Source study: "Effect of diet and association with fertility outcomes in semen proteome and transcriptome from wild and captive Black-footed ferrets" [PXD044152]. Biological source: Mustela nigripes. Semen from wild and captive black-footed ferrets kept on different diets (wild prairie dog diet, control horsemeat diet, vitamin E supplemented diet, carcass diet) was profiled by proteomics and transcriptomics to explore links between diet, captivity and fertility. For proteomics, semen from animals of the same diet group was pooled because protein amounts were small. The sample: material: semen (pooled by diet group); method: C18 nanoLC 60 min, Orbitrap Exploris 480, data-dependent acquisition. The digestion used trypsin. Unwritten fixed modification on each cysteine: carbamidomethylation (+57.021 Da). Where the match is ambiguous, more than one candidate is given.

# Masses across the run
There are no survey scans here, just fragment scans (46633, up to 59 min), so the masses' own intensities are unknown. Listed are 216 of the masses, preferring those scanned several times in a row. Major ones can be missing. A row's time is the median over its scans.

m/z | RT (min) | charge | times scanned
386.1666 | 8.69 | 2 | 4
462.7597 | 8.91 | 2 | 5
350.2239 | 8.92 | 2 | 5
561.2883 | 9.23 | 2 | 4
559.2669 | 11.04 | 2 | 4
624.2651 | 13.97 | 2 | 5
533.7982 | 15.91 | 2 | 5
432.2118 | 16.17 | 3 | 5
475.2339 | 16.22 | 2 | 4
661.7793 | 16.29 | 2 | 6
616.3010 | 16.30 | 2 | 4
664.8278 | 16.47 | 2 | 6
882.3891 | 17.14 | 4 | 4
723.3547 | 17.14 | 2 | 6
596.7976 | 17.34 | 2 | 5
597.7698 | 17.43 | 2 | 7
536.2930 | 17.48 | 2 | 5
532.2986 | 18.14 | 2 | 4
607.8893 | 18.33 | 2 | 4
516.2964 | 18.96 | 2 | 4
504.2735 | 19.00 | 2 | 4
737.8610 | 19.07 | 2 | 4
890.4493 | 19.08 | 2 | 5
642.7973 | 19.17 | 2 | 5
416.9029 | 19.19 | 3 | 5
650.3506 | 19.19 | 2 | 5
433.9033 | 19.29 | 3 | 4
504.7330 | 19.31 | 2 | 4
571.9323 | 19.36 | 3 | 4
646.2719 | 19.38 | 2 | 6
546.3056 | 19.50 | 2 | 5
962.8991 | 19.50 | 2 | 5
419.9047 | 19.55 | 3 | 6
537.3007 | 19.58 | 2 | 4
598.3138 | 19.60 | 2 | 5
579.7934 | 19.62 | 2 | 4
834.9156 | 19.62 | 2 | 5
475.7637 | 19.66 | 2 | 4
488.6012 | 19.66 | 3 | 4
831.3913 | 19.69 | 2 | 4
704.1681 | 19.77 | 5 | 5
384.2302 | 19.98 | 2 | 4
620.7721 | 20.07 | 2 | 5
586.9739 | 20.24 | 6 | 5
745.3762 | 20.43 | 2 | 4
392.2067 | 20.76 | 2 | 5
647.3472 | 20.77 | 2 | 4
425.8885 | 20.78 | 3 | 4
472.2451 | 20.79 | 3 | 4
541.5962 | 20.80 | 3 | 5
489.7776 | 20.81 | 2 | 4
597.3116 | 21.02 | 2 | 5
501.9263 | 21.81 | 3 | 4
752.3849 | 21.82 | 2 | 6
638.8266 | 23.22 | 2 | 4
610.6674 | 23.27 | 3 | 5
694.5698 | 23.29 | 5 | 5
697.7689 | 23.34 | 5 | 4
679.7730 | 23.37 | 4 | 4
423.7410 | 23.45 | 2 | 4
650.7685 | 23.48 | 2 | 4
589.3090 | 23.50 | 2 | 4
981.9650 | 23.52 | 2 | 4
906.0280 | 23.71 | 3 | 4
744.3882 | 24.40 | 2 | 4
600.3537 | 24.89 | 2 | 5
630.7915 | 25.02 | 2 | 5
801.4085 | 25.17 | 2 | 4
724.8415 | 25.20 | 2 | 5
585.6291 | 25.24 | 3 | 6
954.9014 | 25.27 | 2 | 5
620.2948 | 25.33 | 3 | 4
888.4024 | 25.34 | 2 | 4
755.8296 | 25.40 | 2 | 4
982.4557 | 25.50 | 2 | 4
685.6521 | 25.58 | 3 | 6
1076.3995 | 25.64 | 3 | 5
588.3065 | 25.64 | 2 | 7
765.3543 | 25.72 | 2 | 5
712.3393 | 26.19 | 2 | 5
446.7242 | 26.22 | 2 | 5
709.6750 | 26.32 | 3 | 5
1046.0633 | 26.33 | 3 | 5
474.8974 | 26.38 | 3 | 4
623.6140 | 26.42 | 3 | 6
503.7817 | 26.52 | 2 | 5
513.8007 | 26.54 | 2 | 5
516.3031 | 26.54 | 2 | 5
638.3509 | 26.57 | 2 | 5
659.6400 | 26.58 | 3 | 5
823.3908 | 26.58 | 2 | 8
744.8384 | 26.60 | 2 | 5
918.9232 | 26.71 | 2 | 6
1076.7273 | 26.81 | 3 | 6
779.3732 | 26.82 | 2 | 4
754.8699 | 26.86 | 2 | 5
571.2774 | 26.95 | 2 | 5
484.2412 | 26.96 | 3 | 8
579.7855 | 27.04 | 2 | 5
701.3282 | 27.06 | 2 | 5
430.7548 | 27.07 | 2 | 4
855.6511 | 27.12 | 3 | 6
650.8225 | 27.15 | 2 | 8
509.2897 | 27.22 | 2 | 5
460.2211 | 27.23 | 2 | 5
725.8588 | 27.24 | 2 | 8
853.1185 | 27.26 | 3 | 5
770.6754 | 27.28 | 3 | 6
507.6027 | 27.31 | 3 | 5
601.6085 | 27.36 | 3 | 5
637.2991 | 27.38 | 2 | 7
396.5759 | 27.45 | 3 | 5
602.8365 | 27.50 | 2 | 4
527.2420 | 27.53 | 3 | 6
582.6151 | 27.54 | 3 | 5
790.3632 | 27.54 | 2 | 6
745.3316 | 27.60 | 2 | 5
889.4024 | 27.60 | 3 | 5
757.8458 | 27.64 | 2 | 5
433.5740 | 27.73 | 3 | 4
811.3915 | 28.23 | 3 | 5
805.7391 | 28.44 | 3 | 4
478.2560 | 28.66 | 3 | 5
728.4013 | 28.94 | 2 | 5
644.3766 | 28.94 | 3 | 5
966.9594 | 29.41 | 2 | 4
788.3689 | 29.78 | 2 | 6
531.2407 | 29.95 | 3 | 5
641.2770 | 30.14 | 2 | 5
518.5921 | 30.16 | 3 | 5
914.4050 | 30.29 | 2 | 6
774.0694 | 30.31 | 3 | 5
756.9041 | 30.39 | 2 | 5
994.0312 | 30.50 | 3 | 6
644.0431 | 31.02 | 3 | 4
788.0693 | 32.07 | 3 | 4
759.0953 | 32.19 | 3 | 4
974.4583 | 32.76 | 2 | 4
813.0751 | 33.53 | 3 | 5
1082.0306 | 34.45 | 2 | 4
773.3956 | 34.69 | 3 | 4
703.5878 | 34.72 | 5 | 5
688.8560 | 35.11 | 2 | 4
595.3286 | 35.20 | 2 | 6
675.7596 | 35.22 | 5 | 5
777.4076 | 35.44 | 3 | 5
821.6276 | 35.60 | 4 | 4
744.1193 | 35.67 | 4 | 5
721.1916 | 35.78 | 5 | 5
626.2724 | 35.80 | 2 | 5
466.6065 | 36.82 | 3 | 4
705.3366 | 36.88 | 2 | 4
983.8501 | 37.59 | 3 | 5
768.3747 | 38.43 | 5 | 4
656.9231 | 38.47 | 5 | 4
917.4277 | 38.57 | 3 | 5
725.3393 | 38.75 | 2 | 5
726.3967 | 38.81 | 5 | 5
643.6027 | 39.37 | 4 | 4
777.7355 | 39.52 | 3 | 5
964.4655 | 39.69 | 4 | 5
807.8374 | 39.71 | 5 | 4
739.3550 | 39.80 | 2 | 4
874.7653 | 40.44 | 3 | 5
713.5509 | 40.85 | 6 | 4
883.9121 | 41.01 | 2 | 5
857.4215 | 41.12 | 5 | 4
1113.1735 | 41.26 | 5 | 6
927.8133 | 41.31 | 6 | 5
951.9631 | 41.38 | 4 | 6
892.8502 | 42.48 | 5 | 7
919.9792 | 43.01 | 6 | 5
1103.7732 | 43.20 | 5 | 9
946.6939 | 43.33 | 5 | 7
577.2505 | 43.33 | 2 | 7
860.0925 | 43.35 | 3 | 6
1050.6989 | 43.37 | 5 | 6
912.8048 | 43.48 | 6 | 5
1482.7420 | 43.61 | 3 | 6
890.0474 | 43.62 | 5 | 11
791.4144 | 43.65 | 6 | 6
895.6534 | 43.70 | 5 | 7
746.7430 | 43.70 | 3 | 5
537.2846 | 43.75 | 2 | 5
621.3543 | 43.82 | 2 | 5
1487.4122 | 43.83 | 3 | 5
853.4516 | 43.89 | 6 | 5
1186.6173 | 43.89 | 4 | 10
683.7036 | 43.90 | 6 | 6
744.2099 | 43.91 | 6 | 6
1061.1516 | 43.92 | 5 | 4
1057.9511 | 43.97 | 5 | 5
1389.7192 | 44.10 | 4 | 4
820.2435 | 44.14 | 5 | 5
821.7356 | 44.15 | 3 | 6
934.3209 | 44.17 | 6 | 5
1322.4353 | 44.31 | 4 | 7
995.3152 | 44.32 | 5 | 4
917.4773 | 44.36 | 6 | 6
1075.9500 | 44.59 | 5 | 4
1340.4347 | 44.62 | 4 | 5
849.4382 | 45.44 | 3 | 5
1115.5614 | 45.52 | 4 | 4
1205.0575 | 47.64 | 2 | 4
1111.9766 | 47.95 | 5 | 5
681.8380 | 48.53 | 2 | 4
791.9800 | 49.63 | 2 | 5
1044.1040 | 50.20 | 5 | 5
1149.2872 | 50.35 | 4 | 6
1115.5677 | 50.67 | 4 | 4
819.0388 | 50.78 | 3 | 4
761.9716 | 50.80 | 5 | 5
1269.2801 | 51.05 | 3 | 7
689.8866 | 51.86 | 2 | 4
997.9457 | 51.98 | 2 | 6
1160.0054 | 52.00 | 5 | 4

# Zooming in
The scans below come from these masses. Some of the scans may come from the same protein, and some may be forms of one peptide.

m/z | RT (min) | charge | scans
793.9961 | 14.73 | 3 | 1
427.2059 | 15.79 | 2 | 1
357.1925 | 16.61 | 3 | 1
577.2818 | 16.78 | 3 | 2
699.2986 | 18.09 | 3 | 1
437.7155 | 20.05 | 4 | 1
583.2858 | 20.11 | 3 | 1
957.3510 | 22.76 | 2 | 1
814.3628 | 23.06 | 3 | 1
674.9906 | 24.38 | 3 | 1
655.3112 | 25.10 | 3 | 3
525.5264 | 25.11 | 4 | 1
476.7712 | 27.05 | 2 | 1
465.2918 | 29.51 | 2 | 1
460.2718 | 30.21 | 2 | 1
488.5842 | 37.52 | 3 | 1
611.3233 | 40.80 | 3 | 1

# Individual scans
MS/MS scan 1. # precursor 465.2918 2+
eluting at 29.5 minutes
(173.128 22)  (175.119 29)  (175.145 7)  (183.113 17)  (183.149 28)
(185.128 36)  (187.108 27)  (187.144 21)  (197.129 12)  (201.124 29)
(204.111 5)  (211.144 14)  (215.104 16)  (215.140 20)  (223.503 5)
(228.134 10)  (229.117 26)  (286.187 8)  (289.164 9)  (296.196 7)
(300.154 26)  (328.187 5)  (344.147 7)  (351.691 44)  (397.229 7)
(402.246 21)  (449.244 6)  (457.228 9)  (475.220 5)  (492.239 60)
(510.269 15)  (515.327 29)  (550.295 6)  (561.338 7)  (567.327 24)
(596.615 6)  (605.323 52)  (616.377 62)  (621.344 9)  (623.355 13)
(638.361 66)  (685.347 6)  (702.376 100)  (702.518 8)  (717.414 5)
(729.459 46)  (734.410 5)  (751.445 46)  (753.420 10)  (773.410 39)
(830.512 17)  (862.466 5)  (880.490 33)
Putative peptide: VTITLLGGR (99%)
Protein: Zonadhesin (ZAN, A0A8U0UYF9, Mustela putorius)
Annotation: 616.38 -> y6, 729.46 -> y7, 515.33 -> y5, 201.12 -> b2, 175.12 -> y1, 173.13 -> a2, 402.25 -> y4, 183.11 -> b2-18, 830.51 -> y8, 228.13 -> internal-LGG, 289.16 -> y3, 296.20 -> b3-18

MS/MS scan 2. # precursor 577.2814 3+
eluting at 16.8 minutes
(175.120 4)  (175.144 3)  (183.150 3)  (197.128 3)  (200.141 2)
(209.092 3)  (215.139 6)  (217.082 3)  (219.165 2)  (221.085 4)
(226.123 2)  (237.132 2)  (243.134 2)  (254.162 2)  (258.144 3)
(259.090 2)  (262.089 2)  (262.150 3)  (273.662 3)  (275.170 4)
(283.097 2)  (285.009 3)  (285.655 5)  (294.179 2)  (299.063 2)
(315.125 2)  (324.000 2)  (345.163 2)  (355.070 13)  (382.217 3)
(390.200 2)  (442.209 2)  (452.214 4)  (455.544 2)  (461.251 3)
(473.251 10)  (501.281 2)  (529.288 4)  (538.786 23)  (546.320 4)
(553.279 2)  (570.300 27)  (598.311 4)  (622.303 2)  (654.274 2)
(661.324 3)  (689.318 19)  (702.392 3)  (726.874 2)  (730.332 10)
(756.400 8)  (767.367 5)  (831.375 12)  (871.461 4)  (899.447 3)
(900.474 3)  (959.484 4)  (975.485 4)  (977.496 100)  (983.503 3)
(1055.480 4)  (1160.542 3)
Putative peptide: RPQFCPLTCPPNSR (99%)
Protein: Zonadhesin (ZAN, A0A8U0UYF9, Mustela putorius)
Annotation: 570.30 -> y5, 689.32 -> b5, 831.38 -> y7, 730.33 -> y6, 473.25 -> y4, 285.66 -> y5^2, 529.29 -> b4, 175.12 -> y1, 871.46 -> a7, 661.32 -> a5, 382.22 -> b3, 899.45 -> b7, 262.15 -> y2, 1160.54 -> b9, 345.16 -> b5^2, 553.28 -> y5-17, 237.13 -> b2-17, 254.16 -> b2

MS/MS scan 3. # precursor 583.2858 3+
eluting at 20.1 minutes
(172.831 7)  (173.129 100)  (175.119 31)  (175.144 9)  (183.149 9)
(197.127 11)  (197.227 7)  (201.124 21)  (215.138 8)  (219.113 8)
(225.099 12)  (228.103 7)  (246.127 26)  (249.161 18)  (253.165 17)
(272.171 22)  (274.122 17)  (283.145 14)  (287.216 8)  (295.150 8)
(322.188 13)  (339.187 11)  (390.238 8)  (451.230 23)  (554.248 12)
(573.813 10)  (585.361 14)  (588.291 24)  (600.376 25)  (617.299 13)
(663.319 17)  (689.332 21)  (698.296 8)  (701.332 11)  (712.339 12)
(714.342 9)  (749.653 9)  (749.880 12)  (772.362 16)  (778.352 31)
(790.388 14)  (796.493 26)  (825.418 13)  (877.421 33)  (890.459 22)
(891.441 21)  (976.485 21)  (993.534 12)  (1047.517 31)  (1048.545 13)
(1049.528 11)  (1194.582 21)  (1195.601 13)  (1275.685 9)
Putative peptide: SLESHFAVSTTHEFR (99%)
Protein: Zonadhesin (ZAN, A0A8U0UYF9, Mustela putorius)
Annotation: 173.13 -> a2, 877.42 -> y7, 175.12 -> y1, 1047.52 -> y9, 778.35 -> b14-18^2, 588.29 -> y4, 451.23 -> y3, 689.33 -> y5, 976.49 -> y8, 201.12 -> b2, 1194.58 -> y10, 772.36 -> b7, 790.39 -> y6, 322.19 -> y2, 554.25 -> b5, 225.10 -> internal-SH, 701.33 -> b6, 219.11 -> internal-FA

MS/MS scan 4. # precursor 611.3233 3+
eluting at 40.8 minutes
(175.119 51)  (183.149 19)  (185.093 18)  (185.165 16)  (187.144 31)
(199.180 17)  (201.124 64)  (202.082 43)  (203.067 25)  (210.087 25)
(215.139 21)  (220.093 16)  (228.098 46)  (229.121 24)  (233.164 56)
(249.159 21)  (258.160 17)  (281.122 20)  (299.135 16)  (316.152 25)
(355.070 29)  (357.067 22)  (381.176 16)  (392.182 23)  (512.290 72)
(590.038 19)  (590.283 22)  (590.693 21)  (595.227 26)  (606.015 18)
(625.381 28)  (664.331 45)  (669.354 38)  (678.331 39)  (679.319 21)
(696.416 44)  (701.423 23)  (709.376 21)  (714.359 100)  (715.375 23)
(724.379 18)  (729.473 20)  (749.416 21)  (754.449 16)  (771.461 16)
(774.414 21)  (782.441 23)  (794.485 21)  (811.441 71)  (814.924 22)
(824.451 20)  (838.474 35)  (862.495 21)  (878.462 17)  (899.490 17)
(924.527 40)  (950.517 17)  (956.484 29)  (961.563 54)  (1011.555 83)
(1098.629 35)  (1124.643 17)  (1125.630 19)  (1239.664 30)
Putative peptide: GSTAYLDISLDAISIHR (99%)
Protein: Zonadhesin (ZAN, A0A8U0UYF9, Mustela putorius)
Annotation: 1011.56 -> y9, 512.29 -> y4, 811.44 -> y7, 175.12 -> y1, 228.10 -> b3-18, 696.42 -> y6, 924.53 -> y8, 1239.66 -> y11, 625.38 -> y5, 316.15 -> internal-DIS, 392.18 -> internal-YLD, 749.42 -> y13-18^2, 1124.64 -> y10, 299.14 -> b4-18
Looks chimeric with: TIRPMDIETIEASVMK (3+), giving 215.14 -> b2, 664.33 -> y6, 714.36 -> b6, 878.46 -> y8, 956.48 -> b8

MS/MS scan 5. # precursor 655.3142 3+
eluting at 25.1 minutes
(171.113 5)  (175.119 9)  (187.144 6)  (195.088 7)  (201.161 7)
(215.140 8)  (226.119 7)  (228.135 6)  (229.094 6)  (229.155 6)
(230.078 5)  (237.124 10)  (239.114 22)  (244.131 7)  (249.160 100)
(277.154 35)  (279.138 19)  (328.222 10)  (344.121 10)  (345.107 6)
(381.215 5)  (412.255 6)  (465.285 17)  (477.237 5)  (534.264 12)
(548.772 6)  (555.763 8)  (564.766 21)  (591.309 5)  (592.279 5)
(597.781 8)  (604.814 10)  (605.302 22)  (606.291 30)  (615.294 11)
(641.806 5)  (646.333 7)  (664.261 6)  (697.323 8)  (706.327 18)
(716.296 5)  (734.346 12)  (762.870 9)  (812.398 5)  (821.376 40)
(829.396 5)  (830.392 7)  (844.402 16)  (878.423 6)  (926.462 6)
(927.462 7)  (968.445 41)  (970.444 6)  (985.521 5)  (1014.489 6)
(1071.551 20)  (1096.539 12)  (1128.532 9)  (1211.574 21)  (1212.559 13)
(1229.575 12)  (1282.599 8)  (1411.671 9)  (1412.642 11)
Putative peptide: YIYIEADKFSEAGQSSR (90%)
Protein: Zonadhesin (ZAN, A0A8U0UYF9, Mustela putorius)
Annotation: 249.16 -> a2, 968.45 -> y9, 821.38 -> y8, 277.15 -> b2, 606.29 -> y11^2, 605.30 -> y6, 1211.57 -> y11, 706.33 -> y13^2, 844.40 -> y15^2, 734.35 -> y7, 1096.54 -> y10, 534.26 -> y5, 762.87 -> y14^2, 175.12 -> y1, 697.32 -> y13-18^2, 1282.60 -> y12, 244.13 -> internal-DK, 548.77 -> y10^2, 477.24 -> y4, 641.81 -> y12^2

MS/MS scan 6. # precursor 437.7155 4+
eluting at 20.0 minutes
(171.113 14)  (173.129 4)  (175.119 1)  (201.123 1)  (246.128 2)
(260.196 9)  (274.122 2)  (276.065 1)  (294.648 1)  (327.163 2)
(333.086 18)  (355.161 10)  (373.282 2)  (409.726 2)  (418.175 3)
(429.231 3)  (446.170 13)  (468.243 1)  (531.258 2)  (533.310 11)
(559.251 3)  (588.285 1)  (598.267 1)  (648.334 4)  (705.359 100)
Same neutral mass as scan 3, at another charge and at about the same time. Shared peaks include scan 3's b2, y1 and y4.
Putative peptide: SLESHFAVSTTHEFR (60%)
Protein: Zonadhesin (ZAN, A0A8U0UYF9, Mustela putorius), if the peptide is right
Annotation: 173.13 -> a2, 201.12 -> b2, 588.29 -> y4, 175.12 -> y1, 294.65 -> y4^2

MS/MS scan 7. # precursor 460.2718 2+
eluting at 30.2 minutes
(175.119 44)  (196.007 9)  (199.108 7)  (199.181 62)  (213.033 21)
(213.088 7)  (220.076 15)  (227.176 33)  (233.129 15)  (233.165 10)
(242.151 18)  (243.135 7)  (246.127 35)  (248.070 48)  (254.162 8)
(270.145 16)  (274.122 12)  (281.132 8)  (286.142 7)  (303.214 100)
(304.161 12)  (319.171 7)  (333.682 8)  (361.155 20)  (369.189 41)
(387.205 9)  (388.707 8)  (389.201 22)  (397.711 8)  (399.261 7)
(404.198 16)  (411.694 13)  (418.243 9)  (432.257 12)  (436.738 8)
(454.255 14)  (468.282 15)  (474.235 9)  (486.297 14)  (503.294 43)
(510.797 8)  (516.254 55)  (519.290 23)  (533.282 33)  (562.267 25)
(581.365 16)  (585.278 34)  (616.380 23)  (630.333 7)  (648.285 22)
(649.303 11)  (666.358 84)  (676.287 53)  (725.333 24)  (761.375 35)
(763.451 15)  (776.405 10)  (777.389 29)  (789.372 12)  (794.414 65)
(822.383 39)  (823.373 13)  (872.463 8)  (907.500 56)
Putative peptide: GVFLALSGR (90%)
Protein: Zonadhesin (ZAN, A0A8U0UYF9, Mustela putorius)
Annotation: 175.12 -> y1, 503.29 -> y5, 616.38 -> y6, 763.45 -> y7, 432.26 -> y4, 319.17 -> y3
Looks chimeric with: SCLLLQFTDKR (3+), giving 248.07 -> b2, 303.21 -> y2, 361.16 -> b3, 418.24 -> y3, 474.24 -> b4, 519.29 -> y4, 666.36 -> y5, 794.41 -> y6, 907.50 -> y7

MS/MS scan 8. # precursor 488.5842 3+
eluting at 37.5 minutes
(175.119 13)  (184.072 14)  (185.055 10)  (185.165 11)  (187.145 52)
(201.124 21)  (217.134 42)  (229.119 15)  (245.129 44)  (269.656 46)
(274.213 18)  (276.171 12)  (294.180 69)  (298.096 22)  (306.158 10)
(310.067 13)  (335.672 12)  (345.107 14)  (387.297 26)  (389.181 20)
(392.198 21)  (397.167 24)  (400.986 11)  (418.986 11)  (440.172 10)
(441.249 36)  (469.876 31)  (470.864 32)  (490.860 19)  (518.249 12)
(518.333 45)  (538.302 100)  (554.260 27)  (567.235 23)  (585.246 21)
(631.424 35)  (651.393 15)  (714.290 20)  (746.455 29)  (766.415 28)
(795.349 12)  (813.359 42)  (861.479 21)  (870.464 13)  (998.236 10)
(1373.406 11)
Putative peptide: VCHSTLDLPFFK (99%)
Protein: Zonadhesin (ZAN, A0A8U0UYF9, Mustela putorius)
Annotation: 538.30 -> y4, 294.18 -> y2, 269.66 -> y4^2, 813.36 -> b7, 441.25 -> y3, 766.42 -> y6, 397.17 -> b3, 567.24 -> b5-18, 585.25 -> b5, 392.20 -> internal-PFF, 861.48 -> y7-18, 651.39 -> y5, 276.17 -> y2-18, 795.35 -> b7-18

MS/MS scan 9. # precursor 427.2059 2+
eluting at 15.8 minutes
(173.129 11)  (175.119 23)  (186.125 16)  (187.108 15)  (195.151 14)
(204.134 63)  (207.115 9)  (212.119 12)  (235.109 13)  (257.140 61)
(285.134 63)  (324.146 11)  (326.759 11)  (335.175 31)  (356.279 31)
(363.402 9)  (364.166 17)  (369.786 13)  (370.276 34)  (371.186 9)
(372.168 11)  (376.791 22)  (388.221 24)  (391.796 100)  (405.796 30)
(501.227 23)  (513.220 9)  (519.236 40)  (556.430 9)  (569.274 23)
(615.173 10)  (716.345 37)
Putative peptide: HFSFMGK (99%)
Protein: Zonadhesin (ZAN, A0A8U0UYF9, Mustela putorius)
Annotation: 285.13 -> b2, 204.13 -> y2, 257.14 -> a2, 519.24 -> b4, 716.35 -> y6, 335.18 -> y3, 569.27 -> y5, 501.23 -> b4-18, 186.13 -> y2-18, 187.11 -> y2-17, 235.11 -> internal-FS, 372.17 -> b3, 207.12 -> internal-FS-28, 513.22 -> internal-FSFM

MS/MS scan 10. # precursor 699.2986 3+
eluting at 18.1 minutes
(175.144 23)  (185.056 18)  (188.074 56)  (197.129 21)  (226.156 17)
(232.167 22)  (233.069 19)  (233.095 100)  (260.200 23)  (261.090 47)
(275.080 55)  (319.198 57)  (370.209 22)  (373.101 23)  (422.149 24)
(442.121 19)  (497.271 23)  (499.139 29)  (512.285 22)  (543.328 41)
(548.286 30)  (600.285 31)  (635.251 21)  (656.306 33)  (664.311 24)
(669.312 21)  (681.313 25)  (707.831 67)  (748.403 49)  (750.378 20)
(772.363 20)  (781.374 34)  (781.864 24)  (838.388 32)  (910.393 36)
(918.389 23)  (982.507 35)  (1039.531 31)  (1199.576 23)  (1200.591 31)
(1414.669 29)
Putative peptide: MECNFSQCGPHTVCQLK (99%)
Protein: Zonadhesin (ZAN, A0A8U0UYF9, Mustela putorius)
Annotation: 233.10 -> a2, 707.83 -> y12^2, 275.08 -> internal-CN, 748.40 -> y6, 261.09 -> b2, 982.51 -> y8, 781.37 -> y13^2, 838.39 -> y14^2, 600.29 -> y10^2, 1039.53 -> y9, 548.29 -> y4, 1414.67 -> y12, 422.15 -> internal-CNF, 664.31 -> y11^2, 918.39 -> y15^2, 260.20 -> y2, 1199.58 -> y10, 772.36 -> y13-18^2

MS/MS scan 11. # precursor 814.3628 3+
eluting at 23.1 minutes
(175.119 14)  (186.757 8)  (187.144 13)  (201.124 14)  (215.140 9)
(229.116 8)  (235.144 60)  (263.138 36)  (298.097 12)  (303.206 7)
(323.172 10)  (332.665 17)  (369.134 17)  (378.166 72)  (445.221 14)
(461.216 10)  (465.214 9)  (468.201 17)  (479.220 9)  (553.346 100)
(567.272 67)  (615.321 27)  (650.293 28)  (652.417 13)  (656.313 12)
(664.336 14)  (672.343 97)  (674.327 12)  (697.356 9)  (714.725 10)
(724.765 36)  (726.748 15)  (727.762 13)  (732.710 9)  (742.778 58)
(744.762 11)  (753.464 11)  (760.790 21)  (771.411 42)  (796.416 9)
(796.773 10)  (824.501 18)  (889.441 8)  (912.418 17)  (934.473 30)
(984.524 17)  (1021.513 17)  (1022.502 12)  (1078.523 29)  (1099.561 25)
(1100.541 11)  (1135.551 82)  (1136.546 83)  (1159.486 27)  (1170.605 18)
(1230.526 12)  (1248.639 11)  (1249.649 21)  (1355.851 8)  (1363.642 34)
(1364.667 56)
Putative peptide: CHAVVPPQSSFASCVYGQCGTK at M+1 (98%)
Protein: Zonadhesin (ZAN, A0A8U0UYF9, Mustela putorius)
Annotation: 567.27 -> b5, 650.29 -> y6, 1159.49 -> y10, 369.13 -> b3, 468.20 -> b4, 332.67 -> b6^2, 912.42 -> y8, 445.22 -> b8^2, 298.10 -> b2, 1230.53 -> y11, 465.21 -> y4, 889.44 -> b8

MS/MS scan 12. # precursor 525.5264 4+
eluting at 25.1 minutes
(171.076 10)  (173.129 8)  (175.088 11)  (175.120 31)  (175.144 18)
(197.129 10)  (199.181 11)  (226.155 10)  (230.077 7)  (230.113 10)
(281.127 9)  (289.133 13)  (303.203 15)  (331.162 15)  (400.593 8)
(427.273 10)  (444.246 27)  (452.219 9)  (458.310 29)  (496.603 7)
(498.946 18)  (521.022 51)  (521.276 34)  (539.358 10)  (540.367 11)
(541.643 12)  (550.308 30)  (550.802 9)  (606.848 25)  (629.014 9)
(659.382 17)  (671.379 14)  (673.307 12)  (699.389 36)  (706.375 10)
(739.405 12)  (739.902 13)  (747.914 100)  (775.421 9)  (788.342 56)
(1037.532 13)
Putative peptide: QSTCKPGQLCRPLDGLLR (90%)
Protein: Zonadhesin (ZAN, A0A8U0UYF9, Mustela putorius)
Annotation: 747.91 -> y13^2, 521.02 -> prec-18^4, 699.39 -> y12^2, 521.28 -> prec-17^4, 175.12 -> y1, 550.31 -> y9^2, 458.31 -> y4, 606.85 -> y10^2, 498.95 -> y13^3, 289.13 -> internal-CK, 739.90 -> y13-17^2+i, 739.41 -> y13-17^2, 541.64 -> y14^3, 226.16 -> internal-KP

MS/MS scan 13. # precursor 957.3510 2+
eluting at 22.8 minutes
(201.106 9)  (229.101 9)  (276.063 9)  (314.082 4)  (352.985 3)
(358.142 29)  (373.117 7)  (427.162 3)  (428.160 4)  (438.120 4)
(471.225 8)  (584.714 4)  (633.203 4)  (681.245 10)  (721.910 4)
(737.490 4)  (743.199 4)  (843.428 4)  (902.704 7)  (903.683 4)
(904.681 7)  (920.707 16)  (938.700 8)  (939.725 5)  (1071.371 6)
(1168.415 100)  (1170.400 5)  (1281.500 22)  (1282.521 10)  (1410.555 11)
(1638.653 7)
Putative peptide: DCPMELPCTEGCECR (99%)
Protein: Zonadhesin (ZAN, A0A8U0UYF9, Mustela putorius)
Annotation: 1168.42 -> y9, 358.14 -> internal-PME, 1281.50 -> y10, 1410.56 -> y11, 681.25 -> y5, 276.06 -> b2, 201.11 -> internal-PM-28, 229.10 -> internal-PM, 471.23 -> internal-PMEL, 1638.65 -> y13, 373.12 -> b3, 1071.37 -> y8, 584.71 -> y9^2, 633.20 -> b5

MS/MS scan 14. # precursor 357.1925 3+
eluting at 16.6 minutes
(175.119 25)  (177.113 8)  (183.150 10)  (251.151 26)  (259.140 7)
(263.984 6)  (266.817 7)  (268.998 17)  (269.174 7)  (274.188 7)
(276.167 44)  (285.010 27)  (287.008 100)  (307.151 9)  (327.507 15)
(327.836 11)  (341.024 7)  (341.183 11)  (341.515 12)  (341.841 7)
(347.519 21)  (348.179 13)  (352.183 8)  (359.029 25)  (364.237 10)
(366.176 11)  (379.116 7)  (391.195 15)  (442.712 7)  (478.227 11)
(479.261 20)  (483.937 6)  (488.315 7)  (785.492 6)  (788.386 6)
Putative peptide: LHIDISDTR (99%)
Protein: Zonadhesin (ZAN, A0A8U0UYF9, Mustela putorius)
Annotation: 276.17 -> y2, 251.15 -> b2, 175.12 -> y1, 479.26 -> b4, 391.20 -> y3, 366.18 -> internal-HID, 478.23 -> y4, 364.24 -> b3, 259.14 -> y2-17

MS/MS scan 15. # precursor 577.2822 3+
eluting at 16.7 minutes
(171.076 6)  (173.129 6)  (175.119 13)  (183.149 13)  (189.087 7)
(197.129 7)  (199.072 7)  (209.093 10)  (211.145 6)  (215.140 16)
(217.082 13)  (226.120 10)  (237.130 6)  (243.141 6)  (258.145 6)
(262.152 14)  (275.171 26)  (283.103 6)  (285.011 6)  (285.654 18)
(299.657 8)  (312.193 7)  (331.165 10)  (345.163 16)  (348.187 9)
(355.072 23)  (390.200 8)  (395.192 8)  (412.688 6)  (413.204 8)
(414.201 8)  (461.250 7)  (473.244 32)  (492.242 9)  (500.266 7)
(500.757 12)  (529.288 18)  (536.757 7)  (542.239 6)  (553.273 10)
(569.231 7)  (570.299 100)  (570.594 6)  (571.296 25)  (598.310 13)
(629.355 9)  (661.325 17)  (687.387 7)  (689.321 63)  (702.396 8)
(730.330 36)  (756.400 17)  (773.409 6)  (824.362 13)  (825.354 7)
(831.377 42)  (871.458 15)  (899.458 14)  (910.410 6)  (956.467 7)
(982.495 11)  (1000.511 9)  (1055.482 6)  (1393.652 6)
Same precursor as scan 2 and at about the same time. The peaks in common include that scan's b7, y1, y2, y4, y5, y5^2, y6 and y7.
Putative peptide: RPQFCPLTCPPNSR (99%)
Protein: Zonadhesin (ZAN, A0A8U0UYF9, Mustela putorius)
Annotation: 570.30 -> y5, 689.32 -> b5, 831.38 -> y7, 730.33 -> y6, 473.24 -> y4, 285.65 -> y5^2, 529.29 -> b4, 661.33 -> a5, 215.14 -> internal-LT, 345.16 -> b5^2, 871.46 -> a7, 262.15 -> y2, 899.46 -> b7, 175.12 -> y1, 183.15 -> internal-PL-28, 500.76 -> b8^2, 982.50 -> b8-18, 553.27 -> y5-17, 226.12 -> internal-PQ, 1000.51 -> b8, 492.24 -> b8-17^2, 312.19 -> internal-PLT, 197.13 -> internal-LT-18, 237.13 -> y4^2, 211.15 -> internal-PL

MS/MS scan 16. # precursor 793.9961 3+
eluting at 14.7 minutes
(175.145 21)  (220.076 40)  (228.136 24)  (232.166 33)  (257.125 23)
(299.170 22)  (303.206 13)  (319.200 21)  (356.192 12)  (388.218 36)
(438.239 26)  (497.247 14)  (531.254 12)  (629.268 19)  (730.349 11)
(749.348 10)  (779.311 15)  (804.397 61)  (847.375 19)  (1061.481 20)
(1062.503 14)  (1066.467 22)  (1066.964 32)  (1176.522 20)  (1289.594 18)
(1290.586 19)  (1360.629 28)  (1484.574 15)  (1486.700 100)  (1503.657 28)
Putative peptide: CSPGSSYHPCANPCPATCLSR at M+1 (60%)
Protein: Zonadhesin (ZAN, A0A8U0UYF9, Mustela putorius), if the peptide is right
Annotation: 804.40 -> y7, 220.08 -> a2, 1066.96 -> y19^2+i, 1503.66 -> y13, 1066.47 -> y19^2, 1061.48 -> y9, 629.27 -> internal-PGSSYH, 531.25 -> y9^2

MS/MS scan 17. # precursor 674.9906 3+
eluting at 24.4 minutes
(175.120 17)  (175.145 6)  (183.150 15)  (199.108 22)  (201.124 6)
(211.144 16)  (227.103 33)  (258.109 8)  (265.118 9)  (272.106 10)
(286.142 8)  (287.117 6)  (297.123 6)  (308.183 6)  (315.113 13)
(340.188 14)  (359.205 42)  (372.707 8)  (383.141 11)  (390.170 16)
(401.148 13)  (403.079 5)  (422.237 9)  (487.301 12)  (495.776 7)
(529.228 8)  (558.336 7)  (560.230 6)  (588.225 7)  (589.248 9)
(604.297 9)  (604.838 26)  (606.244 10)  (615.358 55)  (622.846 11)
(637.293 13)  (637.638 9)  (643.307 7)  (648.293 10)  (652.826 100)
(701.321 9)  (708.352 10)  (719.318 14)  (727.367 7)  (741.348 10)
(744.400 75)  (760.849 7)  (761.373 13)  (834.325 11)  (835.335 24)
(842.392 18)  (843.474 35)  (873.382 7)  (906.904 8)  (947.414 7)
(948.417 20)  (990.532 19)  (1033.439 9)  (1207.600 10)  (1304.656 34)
Putative peptide: LPEYSEPGCFVEGAKPSR (99%)
Protein: Zonadhesin (ZAN, A0A8U0UYF9, Mustela putorius)
Annotation: 652.83 -> y12^2, 744.40 -> y7, 615.36 -> y6, 359.21 -> y3, 843.47 -> y8, 1304.66 -> y12, 227.10 -> internal-PE, 199.11 -> internal-PE-28, 990.53 -> y9, 842.39 -> y15^2, 175.12 -> y1, 211.14 -> b2, 390.17 -> internal-PEY, 183.15 -> a2, 340.19 -> b3, 719.32 -> b6, 637.29 -> y17^3, 315.11 -> internal-PGC, 487.30 -> y4, 606.24 -> internal-PEYSE, 1207.60 -> y11, 708.35 -> y13-18^2, 604.30 -> y11^2, 701.32 -> b6-18, 1033.44 -> b9, 422.24 -> y8^2, 906.90 -> y16^2, 286.14 -> internal-VEG, 258.11 -> internal-EGA, 372.71 -> y7^2, 873.38 -> b8, 760.85 -> y14^2, 727.37 -> y7-17, 558.34 -> y5, 495.78 -> y9^2, 308.18 -> y6^2

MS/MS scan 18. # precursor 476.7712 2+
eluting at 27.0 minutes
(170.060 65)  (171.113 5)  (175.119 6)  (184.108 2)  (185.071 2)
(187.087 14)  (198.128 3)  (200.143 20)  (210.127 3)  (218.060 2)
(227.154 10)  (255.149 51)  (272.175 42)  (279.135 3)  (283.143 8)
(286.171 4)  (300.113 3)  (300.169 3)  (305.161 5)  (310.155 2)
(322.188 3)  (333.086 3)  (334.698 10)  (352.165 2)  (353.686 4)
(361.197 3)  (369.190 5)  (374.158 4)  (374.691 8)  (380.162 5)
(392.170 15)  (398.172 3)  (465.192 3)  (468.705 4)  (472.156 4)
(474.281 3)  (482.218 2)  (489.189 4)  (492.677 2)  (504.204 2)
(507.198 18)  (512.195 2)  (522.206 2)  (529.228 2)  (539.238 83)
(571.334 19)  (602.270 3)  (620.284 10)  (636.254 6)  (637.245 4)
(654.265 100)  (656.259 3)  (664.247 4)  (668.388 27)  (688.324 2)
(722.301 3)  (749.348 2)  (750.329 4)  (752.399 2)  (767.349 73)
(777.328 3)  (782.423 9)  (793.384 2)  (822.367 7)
Putative peptide: GLNPPIWR (90%)
Protein: Zonadhesin (ZAN, A0A8U0UYF9, Mustela putorius)
Annotation: 668.39 -> y5, 571.33 -> y4, 334.70 -> y5^2, 782.42 -> y6, 175.12 -> y1, 171.11 -> b2, 286.17 -> y4^2, 361.20 -> y2, 474.28 -> y3

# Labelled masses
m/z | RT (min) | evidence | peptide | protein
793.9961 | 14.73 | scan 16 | CSPGSSYHPCANPCPATCLSR at M+1 (uncertain) | ZAN, if the peptide is right
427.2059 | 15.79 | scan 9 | HFSFMGK | ZAN
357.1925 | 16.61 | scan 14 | LHIDISDTR | ZAN
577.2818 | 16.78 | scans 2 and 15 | RPQFCPLTCPPNSR | ZAN
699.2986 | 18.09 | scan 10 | MECNFSQCGPHTVCQLK | ZAN
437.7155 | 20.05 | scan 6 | SLESHFAVSTTHEFR (uncertain) | ZAN, if the peptide is right
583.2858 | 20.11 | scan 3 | SLESHFAVSTTHEFR | ZAN
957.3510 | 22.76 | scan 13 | DCPMELPCTEGCECR | ZAN
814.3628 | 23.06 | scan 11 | CHAVVPPQSSFASCVYGQCGTK at M+1 | ZAN
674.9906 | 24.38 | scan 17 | LPEYSEPGCFVEGAKPSR | ZAN
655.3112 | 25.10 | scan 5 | YIYIEADKFSEAGQSSR | ZAN
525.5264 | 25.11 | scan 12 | QSTCKPGQLCRPLDGLLR | ZAN
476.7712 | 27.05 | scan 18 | GLNPPIWR | ZAN
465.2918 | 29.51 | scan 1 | VTITLLGGR | ZAN
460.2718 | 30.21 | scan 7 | GVFLALSGR | ZAN
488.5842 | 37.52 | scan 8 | VCHSTLDLPFFK | ZAN
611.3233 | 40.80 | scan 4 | GSTAYLDISLDAISIHR | ZAN

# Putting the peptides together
- Scans 1, 2, 3, 4, 5, 7, 8, 9, 10, 11, 12, 13, 14, 15, 17 and 18: 15 peptides of Zonadhesin (ZAN, A0A8U0UYF9, Mustela putorius). These scans cover residues 191-207, 422-438, 1468-1484, 1522-1528, 1572-1580, 1598-1606, 1767-1780, 1925-1939, 2060-2077, 2104-2125, 2186-2200, 2254-2271, 2309-2320, 2340-2348 and 2542-2549 of its 3190 residues. Scans 6 and 16 may belong here too.